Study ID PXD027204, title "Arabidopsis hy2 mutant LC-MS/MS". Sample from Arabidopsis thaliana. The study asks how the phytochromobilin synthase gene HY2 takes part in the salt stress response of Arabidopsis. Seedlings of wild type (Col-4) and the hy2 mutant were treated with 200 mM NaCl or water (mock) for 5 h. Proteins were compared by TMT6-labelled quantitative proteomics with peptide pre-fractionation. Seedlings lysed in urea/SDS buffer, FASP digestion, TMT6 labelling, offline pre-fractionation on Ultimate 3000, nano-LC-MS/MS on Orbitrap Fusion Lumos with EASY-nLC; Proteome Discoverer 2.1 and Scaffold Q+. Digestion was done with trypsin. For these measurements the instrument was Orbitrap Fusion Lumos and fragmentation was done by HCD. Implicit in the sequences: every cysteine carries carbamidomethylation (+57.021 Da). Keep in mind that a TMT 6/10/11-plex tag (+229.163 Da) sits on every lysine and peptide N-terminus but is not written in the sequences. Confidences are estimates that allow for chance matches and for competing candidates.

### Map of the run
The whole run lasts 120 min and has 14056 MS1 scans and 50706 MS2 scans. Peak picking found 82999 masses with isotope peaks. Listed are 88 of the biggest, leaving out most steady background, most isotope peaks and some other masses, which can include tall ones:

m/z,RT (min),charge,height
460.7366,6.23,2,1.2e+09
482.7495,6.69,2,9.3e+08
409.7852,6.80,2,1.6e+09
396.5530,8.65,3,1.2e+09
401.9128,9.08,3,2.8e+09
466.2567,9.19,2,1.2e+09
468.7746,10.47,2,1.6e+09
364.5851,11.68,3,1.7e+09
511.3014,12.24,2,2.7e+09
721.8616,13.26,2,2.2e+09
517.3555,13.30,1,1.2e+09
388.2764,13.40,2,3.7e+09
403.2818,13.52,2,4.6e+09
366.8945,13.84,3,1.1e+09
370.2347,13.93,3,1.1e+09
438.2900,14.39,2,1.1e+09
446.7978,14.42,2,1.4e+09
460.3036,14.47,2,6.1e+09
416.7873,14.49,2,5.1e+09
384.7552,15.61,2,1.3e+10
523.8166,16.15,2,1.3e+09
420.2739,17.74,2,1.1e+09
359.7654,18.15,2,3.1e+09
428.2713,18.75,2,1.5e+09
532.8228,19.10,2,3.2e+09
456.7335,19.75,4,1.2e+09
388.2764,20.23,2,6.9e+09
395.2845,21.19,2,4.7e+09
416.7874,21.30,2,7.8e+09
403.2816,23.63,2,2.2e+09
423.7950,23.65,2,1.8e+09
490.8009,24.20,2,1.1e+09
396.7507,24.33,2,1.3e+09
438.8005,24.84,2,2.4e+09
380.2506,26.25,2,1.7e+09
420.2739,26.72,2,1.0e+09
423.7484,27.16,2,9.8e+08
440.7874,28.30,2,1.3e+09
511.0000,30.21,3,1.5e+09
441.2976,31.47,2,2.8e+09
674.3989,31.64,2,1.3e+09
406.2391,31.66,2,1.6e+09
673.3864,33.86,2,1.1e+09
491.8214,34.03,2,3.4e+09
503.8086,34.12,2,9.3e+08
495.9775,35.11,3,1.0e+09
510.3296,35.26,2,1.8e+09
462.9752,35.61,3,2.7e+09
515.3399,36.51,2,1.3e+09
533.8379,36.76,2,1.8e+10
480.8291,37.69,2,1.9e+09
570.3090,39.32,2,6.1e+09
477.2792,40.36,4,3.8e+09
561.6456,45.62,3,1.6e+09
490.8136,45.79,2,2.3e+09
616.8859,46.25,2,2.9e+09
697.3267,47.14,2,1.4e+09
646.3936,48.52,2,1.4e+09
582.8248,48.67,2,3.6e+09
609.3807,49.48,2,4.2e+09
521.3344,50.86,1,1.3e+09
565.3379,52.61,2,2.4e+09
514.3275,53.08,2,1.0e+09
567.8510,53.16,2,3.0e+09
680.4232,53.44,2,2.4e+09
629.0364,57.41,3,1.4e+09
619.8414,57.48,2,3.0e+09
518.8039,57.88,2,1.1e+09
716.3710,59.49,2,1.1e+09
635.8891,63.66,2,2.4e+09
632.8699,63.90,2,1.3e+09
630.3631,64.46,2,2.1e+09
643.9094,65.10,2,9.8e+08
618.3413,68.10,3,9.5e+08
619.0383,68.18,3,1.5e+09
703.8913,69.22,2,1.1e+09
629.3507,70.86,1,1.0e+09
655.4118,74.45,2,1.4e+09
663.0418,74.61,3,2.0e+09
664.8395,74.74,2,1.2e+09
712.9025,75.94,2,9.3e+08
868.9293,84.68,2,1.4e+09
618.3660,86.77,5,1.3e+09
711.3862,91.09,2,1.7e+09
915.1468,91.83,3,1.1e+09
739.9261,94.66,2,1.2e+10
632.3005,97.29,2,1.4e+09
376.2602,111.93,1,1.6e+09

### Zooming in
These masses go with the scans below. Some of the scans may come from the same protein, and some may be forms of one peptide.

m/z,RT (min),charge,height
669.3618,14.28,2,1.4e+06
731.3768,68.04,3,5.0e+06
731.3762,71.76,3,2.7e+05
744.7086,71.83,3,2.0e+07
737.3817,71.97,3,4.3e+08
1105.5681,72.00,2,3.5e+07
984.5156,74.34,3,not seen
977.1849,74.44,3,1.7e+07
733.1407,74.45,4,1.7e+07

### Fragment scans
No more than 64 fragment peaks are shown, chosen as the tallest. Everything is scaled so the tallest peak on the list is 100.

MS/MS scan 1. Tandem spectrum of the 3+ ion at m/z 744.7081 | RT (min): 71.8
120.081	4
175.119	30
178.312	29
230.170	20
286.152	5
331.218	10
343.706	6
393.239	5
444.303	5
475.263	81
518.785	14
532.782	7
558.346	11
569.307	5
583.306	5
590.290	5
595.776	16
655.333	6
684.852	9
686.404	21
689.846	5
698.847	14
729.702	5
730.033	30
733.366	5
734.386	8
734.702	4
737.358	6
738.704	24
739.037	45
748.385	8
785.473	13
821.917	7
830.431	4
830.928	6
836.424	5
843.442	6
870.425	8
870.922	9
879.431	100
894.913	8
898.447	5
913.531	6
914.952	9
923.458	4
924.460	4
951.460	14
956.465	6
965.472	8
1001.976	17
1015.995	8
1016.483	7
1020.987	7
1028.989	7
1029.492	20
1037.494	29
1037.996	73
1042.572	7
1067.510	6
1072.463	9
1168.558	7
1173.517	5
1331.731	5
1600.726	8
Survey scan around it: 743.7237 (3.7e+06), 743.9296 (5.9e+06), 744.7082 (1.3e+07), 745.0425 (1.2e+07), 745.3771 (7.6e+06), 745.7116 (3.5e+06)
Call: TINQVQETGSSVFDATQR with a sodium ion in place of a proton (+21.982 Da) (unlocalised) [good, 90%]
Source protein: Calcium sensing receptor, chloroplastic (CAS, Q9FN48)
Ions assigned: y1 +R = 175.12, y4 +ATQ = 475.26, y5 +D = 590.29, y6 +F = 737.36, y7 +V = 836.42, y8 +S = 923.46, y10 +GS = 1067.51, y11 +T = 1168.56, y16^2 = 894.91, y17^2 +I = 951.46, b1 +T = 331.22, b2 +I = 444.30, b3 +N = 558.35, b4 +Q = 686.40, b5 +V = 785.47, b6 +Q = 913.53, y2-NH3 = 286.15, precursor-H2O^3 = 738.70, precursor-NH3^3 = 739.04, imm. F = 120.08, tag ion = 230.17, y8 13C = 924.46

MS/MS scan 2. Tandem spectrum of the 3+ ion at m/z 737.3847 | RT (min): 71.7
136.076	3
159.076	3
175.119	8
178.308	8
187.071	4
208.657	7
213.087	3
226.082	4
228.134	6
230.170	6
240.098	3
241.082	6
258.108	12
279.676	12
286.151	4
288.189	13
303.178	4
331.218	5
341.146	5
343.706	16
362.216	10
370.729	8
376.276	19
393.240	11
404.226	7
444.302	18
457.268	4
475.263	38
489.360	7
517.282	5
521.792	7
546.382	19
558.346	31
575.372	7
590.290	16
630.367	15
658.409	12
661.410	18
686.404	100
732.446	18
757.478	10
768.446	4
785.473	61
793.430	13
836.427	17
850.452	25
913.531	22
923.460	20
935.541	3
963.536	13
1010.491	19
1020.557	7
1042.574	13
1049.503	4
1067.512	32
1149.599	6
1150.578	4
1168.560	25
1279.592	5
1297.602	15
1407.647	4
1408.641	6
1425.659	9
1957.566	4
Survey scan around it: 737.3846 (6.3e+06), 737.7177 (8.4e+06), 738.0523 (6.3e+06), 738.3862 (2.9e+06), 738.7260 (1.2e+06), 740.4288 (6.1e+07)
Relative to scan 1, this peptide measures about 21.97 Da lighter. Recurring here: that scan's b6, y1, y4, y5, y7, y8, y10 and y11.
Call: TINQVQETGSSVFDATQR [firm, 99%]
Source protein: Calcium sensing receptor, chloroplastic (CAS, Q9FN48)
Ions assigned: y1 +R = 175.12, y2 +Q = 303.18, y3 +T = 404.23, y4 +A = 475.26, y5 +D = 590.29, y7 +VF = 836.43, y8 +S = 923.46, y9 +S = 1010.49, y10 +G = 1067.51, y11 +T = 1168.56, y12 +E = 1297.60, y13 +Q = 1425.66, b1 +T = 331.22, b2 +I = 444.30, b3 +N = 558.35, b4 +Q = 686.40, b5 +V = 785.47, b6 +Q = 913.53, b7 +E = 1042.57, y2-NH3 = 286.15, y10-H2O = 1049.50, y12-H2O = 1279.59, y13-H2O = 1407.65, y13-NH3 = 1408.64, b5-NH3 = 768.45, a4 = 658.41, a5 = 757.48, int. TG = 159.08, int. DA = 187.07, int. IN = 228.13, int. QE-H2O = 240.10, int. QE = 258.11, tag ion = 230.17

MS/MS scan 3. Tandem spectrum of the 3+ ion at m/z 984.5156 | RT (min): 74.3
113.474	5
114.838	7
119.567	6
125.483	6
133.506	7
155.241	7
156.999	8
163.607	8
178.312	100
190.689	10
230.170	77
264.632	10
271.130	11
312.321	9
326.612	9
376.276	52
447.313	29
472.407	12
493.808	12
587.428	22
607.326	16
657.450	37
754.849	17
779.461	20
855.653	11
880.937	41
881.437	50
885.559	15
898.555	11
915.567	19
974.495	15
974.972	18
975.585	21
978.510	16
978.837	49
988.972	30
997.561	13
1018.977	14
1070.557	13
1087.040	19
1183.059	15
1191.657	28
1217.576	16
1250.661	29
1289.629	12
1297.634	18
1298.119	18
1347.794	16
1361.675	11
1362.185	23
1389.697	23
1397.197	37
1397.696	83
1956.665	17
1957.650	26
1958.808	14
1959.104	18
Call: KAQEAMQSSGFDSEPVFNAAK, carrying a sodium ion in place of a proton (+21.982 Da) at an undetermined site [tentative, 40%] or anything else [tentative, 60%]
Source protein: Calcium sensing receptor, chloroplastic (CAS, Q9FN48), if the peptide is right
Ions assigned: y1 +K = 376.28, y2 +A = 447.31, y5 +FNA = 779.46, y7 +PV = 975.59, y9 +SE = 1191.66, y17^2 = 1018.98, y20^2 +AQE = 1183.06, b1 +K = 587.43, b4 +AQE = 915.57, b5^2 +A = 493.81, b12^2 = 880.94, b14^2 +SE = 988.97, b16^2 +PV = 1087.04, precursor-H2O^3 = 978.51, precursor-NH3^3 = 978.84, tag ion = 230.17, b12^2 13C = 881.44

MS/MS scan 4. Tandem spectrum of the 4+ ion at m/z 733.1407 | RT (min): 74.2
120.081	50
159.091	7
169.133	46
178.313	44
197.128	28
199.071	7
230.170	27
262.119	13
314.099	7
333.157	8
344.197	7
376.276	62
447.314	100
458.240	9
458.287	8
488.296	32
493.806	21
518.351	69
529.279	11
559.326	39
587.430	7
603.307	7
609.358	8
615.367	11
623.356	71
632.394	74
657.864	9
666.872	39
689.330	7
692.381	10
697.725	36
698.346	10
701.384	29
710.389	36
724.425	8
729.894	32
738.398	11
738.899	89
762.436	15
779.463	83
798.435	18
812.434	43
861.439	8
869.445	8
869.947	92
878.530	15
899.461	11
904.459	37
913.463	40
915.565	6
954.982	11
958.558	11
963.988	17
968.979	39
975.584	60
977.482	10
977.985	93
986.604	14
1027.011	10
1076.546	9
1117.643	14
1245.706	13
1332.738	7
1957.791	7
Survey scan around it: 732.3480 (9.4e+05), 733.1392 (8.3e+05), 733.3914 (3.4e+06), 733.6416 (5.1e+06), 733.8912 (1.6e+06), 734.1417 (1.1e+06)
Call: KAQEAMQSSGFDSEPVFNAAK [firm, 99%]
Source protein: Calcium sensing receptor, chloroplastic (CAS, Q9FN48)
Ions assigned: y1 +K = 376.28, y2 +A = 447.31, y3 +A = 518.35, y4 +N = 632.39, y5 +F = 779.46, y6 +V = 878.53, y7 +P = 975.58, y7^2 = 488.30, b1 +K = 587.43, b4 +AQE = 915.57, b4^2 = 458.29, b5 +A = 986.60, b5^2 = 493.81, b6 +M = 1117.64, b6^2 = 559.33, b7 +Q = 1245.71, b7^2 = 623.36, b8 +S = 1332.74, b8^2 = 666.87, b9^2 +S = 710.39, b10^2 +G = 738.90, b11^2 +F = 812.43, b12^2 +D = 869.95, b13^2 +S = 913.46, b14^2 +E = 977.99, y4-NH3 = 615.37, y5-NH3 = 762.44, y7-NH3 = 958.56, b8-H2O^2 = 657.86, b9-H2O^2 = 701.38, b10-H2O^2 = 729.89, b12-NH3^2 = 861.44, b13-H2O^2 = 904.46, b14-H2O^2 = 968.98, int. PV-CO = 169.13, int. PV = 197.13, int. FN = 262.12, int. FNA = 333.16, int. PVF = 344.20, int. PVFN = 458.24, int. PVFNA = 529.28, imm. F = 120.08, tag ion = 230.17

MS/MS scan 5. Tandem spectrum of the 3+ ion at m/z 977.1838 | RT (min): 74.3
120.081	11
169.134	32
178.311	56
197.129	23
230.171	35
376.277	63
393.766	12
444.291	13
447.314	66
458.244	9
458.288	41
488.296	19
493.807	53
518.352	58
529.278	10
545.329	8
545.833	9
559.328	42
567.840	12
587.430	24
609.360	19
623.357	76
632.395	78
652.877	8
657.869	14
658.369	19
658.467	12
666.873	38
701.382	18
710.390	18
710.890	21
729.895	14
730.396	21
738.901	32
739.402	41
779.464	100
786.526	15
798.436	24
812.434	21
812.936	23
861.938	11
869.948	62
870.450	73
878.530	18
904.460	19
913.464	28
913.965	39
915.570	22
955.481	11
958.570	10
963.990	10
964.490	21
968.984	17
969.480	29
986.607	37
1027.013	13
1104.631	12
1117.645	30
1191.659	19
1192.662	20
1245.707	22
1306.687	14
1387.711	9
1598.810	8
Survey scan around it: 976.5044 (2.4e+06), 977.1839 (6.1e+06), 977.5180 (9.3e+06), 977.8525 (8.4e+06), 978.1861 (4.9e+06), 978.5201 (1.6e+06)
The same neutral mass as scan 4, in a different charge state and at about the same time. Shared peaks include scan 4's b13^2, y1, y2, y3, y4, y5, y6 and y7^2.
Call: KAQEAMQSSGFDSEPVFNAAK [firm, 99%]
Source protein: Calcium sensing receptor, chloroplastic (CAS, Q9FN48)
Ions assigned: y1 +K = 376.28, y2 +A = 447.31, y3 +A = 518.35, y4 +N = 632.40, y5 +F = 779.46, y6 +V = 878.53, y7^2 +P = 488.30, y8 +E = 1104.63, y9 +S = 1191.66, y10 +D = 1306.69, b1 +K = 587.43, b2 +A = 658.47, b3 +Q = 786.53, b3^2 = 393.77, b4 +E = 915.57, b4^2 = 458.29, b5 +A = 986.61, b5^2 = 493.81, b6 +M = 1117.65, b6^2 = 559.33, b7 +Q = 1245.71, b7^2 = 623.36, b8^2 +S = 666.87, b9^2 +S = 710.39, b10^2 +G = 738.90, b11^2 +F = 812.43, b12^2 +D = 869.95, b13^2 +S = 913.46, b8-H2O^2 = 657.87, b9-H2O^2 = 701.38, b10-H2O^2 = 729.90, b13-H2O^2 = 904.46, b14-H2O^2 = 968.98, b14-NH3^2 = 969.48, int. PV-CO = 169.13, int. PV = 197.13, int. PVFN = 458.24, int. PVFNA = 529.28, imm. F = 120.08, tag ion = 230.17, b8-H2O^2 13C = 658.37, b9^2 13C = 710.89, b10-H2O^2 13C = 730.40, b10^2 13C = 739.40, b11^2 13C = 812.94, b12^2 13C = 870.45, b13^2 13C = 913.97, y9 13C = 1192.66

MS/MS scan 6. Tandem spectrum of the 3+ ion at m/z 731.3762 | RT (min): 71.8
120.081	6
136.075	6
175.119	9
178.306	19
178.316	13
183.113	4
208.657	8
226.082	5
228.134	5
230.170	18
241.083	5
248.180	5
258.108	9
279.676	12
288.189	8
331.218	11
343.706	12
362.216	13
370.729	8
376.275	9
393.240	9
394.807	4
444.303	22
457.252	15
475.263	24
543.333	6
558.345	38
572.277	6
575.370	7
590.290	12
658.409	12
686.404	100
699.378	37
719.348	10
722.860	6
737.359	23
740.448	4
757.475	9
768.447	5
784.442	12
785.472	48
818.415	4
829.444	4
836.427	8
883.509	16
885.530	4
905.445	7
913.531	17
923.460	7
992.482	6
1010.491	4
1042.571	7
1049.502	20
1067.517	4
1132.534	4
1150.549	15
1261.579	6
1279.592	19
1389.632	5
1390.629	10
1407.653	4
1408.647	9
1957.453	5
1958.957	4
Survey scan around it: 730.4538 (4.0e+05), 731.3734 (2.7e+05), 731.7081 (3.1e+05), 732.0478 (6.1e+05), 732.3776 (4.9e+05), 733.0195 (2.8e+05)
Call: unidentified

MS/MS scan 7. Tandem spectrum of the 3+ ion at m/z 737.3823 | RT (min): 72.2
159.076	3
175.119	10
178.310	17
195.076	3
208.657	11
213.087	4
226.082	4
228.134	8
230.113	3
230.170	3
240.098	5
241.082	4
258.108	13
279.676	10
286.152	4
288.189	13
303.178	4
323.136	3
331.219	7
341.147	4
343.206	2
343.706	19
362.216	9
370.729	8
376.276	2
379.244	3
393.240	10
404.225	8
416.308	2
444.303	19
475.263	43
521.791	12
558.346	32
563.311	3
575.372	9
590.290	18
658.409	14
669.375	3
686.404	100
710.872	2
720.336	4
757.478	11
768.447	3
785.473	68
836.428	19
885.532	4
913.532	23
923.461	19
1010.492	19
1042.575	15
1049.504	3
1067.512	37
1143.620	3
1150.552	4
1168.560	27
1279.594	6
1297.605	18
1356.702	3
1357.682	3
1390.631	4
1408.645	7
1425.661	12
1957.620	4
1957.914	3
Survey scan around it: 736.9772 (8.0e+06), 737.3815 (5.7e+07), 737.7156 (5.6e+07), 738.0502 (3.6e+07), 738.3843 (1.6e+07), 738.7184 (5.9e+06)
Same precursor as scan 2. Shared peaks include that scan's y5, y7, y8, y9, y10, y11, y12 and y13.
Call: TINQVQETGSSVFDATQR [firm, 99%]
Source protein: Calcium sensing receptor, chloroplastic (CAS, Q9FN48)
Ions assigned: y1 +R = 175.12, y2 +Q = 303.18, y3 +T = 404.23, y4 +A = 475.26, y5 +D = 590.29, y7 +VF = 836.43, y8 +S = 923.46, y9 +S = 1010.49, y10 +G = 1067.51, y11 +T = 1168.56, y12 +E = 1297.61, y13 +Q = 1425.66, b1 +T = 331.22, b2 +I = 444.30, b3 +N = 558.35, b4 +Q = 686.40, b5 +V = 785.47, b6 +Q = 913.53, b7 +E = 1042.58, b8 +T = 1143.62, y2-NH3 = 286.15, y6-NH3 = 720.34, y10-H2O = 1049.50, y11-H2O = 1150.55, y12-H2O = 1279.59, y13-NH3 = 1408.65, b4-NH3 = 669.38, b5-NH3 = 768.45, b11-H2O = 1356.70, b11-NH3 = 1357.68, a2 = 416.31, a4 = 658.41, a5 = 757.48, a6 = 885.53, int. TG = 159.08, int. IN = 228.13, int. TQ = 230.11, int. QE-H2O = 240.10, int. QE = 258.11, tag ion = 230.17

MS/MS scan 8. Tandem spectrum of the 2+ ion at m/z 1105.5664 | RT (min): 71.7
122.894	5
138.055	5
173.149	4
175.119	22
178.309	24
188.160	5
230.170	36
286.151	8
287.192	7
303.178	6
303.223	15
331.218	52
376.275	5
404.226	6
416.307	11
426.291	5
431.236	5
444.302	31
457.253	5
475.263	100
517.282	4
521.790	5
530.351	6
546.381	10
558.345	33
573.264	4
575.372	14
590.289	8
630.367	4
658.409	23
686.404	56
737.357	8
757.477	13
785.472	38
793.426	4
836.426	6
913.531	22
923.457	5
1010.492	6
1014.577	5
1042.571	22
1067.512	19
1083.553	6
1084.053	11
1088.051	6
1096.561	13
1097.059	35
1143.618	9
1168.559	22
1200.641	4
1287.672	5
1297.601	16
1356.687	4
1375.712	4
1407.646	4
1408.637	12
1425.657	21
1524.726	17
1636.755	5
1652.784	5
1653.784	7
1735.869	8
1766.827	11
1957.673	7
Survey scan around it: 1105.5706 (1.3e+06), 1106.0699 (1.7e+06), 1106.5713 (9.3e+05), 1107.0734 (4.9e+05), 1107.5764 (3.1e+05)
The same neutral mass as scan 7, at another charge and at about the same time. Shared peaks include that scan's y5, y7, y8, y9, y10, y11, y12 and y13.
Call: TINQVQETGSSVFDATQR [firm, 99%]
Source protein: Calcium sensing receptor, chloroplastic (CAS, Q9FN48)
Ions assigned: y1 +R = 175.12, y2 +Q = 303.18, y3 +T = 404.23, y4 +A = 475.26, y5 +D = 590.29, y6 +F = 737.36, y7 +V = 836.43, y8 +S = 923.46, y9 +S = 1010.49, y10 +G = 1067.51, y11 +T = 1168.56, y12 +E = 1297.60, y13 +Q = 1425.66, y14 +V = 1524.73, y15 +Q = 1652.78, y16 +N = 1766.83, b1 +T = 331.22, b2 +I = 444.30, b3 +N = 558.35, b4 +Q = 686.40, b5 +V = 785.47, b6 +Q = 913.53, b7 +E = 1042.57, b8 +T = 1143.62, b9 +G = 1200.64, b10 +S = 1287.67, b14 = 1735.87, y2-NH3 = 286.15, y4-H2O = 457.25, y5-NH3 = 573.26, y13-H2O = 1407.65, y13-NH3 = 1408.64, b2-H2O = 426.29, b11-H2O = 1356.69, a1 = 303.22, a2 = 416.31, a3 = 530.35, a4 = 658.41, a5 = 757.48, a7 = 1014.58, precursor-H2O^2 = 1096.56, precursor-NH3^2 = 1097.06, tag ion = 230.17, y15 13C = 1653.78

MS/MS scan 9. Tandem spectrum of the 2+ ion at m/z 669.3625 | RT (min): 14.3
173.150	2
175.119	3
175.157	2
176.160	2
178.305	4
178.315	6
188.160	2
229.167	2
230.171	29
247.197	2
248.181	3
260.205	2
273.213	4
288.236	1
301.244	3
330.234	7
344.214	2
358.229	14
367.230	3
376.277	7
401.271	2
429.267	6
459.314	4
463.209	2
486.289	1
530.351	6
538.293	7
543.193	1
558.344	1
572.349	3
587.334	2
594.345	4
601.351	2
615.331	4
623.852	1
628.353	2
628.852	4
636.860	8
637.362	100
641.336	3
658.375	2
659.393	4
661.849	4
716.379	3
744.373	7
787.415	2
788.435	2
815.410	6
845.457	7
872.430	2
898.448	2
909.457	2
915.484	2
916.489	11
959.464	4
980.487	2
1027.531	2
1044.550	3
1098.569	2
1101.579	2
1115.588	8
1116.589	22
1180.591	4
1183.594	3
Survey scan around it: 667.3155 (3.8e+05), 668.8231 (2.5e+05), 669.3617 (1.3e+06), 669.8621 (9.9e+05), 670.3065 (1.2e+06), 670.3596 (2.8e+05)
Call: QAGEEAM(ox)K [firm, 99%]
Source protein: Calcium sensing receptor, chloroplastic (CAS, Q9FN48)
Ions assigned: y1 +K = 376.28, y3 +AM(ox) = 594.35, y6 +GEE = 909.46, y7 +A = 980.49, b1 +Q = 358.23, b2 +A = 429.27, b3 +G = 486.29, b4 +E = 615.33, b5 +E = 744.37, b6 +A = 815.41, y2-CH4SO = 459.31, y3-CH4SO = 530.35, y4-CH4SO = 659.39, y5-CH4SO = 788.44, y6-CH4SO = 845.46, y7-CH4SO = 916.49, b7-CH4SO = 898.45, a1 = 330.23, a2 = 401.27, a4 = 587.33, a5 = 716.38, a6 = 787.42, precursor-CH4SO^2 = 637.36, tag ion = 230.17

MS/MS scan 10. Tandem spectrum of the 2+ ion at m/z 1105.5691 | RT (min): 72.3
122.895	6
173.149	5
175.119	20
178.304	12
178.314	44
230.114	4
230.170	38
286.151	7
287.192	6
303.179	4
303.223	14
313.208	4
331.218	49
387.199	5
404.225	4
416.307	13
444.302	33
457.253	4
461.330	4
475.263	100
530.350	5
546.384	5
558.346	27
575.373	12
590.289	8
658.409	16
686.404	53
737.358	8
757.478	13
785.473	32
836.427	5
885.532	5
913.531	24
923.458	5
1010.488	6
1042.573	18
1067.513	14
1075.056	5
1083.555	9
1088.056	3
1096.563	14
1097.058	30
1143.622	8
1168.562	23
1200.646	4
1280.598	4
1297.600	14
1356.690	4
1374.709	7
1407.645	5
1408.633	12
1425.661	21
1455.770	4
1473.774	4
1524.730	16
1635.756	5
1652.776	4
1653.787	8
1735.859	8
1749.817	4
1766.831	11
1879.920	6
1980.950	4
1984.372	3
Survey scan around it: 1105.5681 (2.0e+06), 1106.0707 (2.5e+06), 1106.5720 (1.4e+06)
Same neutral mass as scan 7, at another charge and at about the same time. Recurring here: that scan's y5, y7, y8, y9, y10, y11, y12 and y13.
Call: TINQVQETGSSVFDATQR [firm, 99%]
Source protein: Calcium sensing receptor, chloroplastic (CAS, Q9FN48)
Ions assigned: y1 +R = 175.12, y2 +Q = 303.18, y3 +T = 404.23, y4 +A = 475.26, y5 +D = 590.29, y6 +F = 737.36, y7 +V = 836.43, y8 +S = 923.46, y9 +S = 1010.49, y10 +G = 1067.51, y11 +T = 1168.56, y12 +E = 1297.60, y13 +Q = 1425.66, y14 +V = 1524.73, y15 +Q = 1652.78, y16 +N = 1766.83, y17 +I = 1879.92, b1 +T = 331.22, b2 +I = 444.30, b3 +N = 558.35, b4 +Q = 686.40, b5 +V = 785.47, b6 +Q = 913.53, b7 +E = 1042.57, b8 +T = 1143.62, b9 +G = 1200.65, b11 +SS = 1374.71, b12 +V = 1473.77, b14 +FD = 1735.86, y2-NH3 = 286.15, y3-NH3 = 387.20, y4-H2O = 457.25, y13-H2O = 1407.65, y13-NH3 = 1408.63, y15-NH3 = 1635.76, y16-NH3 = 1749.82, b11-H2O = 1356.69, b12-H2O = 1455.77, a1 = 303.22, a2 = 416.31, a3 = 530.35, a4 = 658.41, a5 = 757.48, a6 = 885.53, precursor-H2O^2 = 1096.56, precursor-NH3^2 = 1097.06, int. TQ = 230.11, tag ion = 230.17, y15 13C = 1653.79

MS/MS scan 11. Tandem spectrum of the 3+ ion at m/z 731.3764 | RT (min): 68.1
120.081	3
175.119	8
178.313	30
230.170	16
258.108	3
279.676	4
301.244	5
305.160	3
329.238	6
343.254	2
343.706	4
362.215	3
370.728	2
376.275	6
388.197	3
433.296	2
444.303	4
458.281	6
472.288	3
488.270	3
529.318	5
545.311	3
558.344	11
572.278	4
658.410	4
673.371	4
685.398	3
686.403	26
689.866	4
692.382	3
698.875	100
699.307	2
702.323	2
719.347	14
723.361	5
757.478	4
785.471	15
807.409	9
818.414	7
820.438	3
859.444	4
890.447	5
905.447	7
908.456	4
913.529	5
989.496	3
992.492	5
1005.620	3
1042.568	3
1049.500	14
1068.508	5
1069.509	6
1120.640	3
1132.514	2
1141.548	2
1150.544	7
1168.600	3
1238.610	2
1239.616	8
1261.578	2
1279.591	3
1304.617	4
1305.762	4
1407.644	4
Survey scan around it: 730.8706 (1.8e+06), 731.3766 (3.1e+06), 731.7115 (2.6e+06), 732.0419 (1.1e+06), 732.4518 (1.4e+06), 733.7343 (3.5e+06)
Against scan 8, this peptide measures about 18.01 Da lighter. The peaks in common include that scan's b2, b3, b4, b5, b6, b7 and y1. Moved by the same mass: scan 8's y5 to 572.28, y6 to 719.35, y7 to 818.41, y8 to 905.45, y10 to 1049.50.
Call: TINQVQETGSSVFD(-h2o)ATQR [tentative, 60%] or TINQVQETGSSVFDAT(-h2o)QR [speculative, 25%] or anything else [speculative, 15%]
The site of the modification is ambiguous.
Source protein: Calcium sensing receptor, chloroplastic (CAS, Q9FN48)
Ions assigned, taking the likeliest candidate: y1 +R = 175.12, y5 = 572.28, y6 +F = 719.35, y7 +V = 818.41, y8 +S = 905.45, y10 +GS = 1049.50, y11 +T = 1150.54, y12 +E = 1279.59, y13 +Q = 1407.64, b2 +TI = 444.30, b3 +N = 558.34, b4 +Q = 686.40, b5 +V = 785.47, b6 +Q = 913.53, b7 +E = 1042.57, y6-NH3 = 702.32, y12-H2O = 1261.58, a4 = 658.41, a5 = 757.48, imm. F = 120.08, tag ion = 230.17

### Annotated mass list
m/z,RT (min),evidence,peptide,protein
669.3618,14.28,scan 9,QAGEEAM(ox)K,CAS
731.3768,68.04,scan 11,TINQVQETGSSVFD(-h2o)ATQR (site uncertain),CAS
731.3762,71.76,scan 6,unknown,-
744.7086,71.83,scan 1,TINQVQETGSSVFDATQR with a sodium ion in place of a proton (+21.982 Da) (unlocalised),CAS
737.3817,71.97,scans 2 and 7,TINQVQETGSSVFDATQR,CAS
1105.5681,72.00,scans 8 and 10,TINQVQETGSSVFDATQR,CAS
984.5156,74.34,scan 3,KAQEAMQSSGFDSEPVFNAAK with a sodium ion in place of a proton (+21.982 Da); the site is not settled (only a guess),"CAS, if the peptide is right"
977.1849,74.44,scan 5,KAQEAMQSSGFDSEPVFNAAK,CAS
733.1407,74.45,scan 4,KAQEAMQSSGFDSEPVFNAAK,CAS

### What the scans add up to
- Scans 1, 2, 4, 5, 7, 8, 9, 10 and 11: 3 peptides of Calcium sensing receptor, chloroplastic (CAS, Q9FN48). These scans cover residues 76-93, 115-122 and 134-154 of its 387 residues. Scan 3 may belong here too.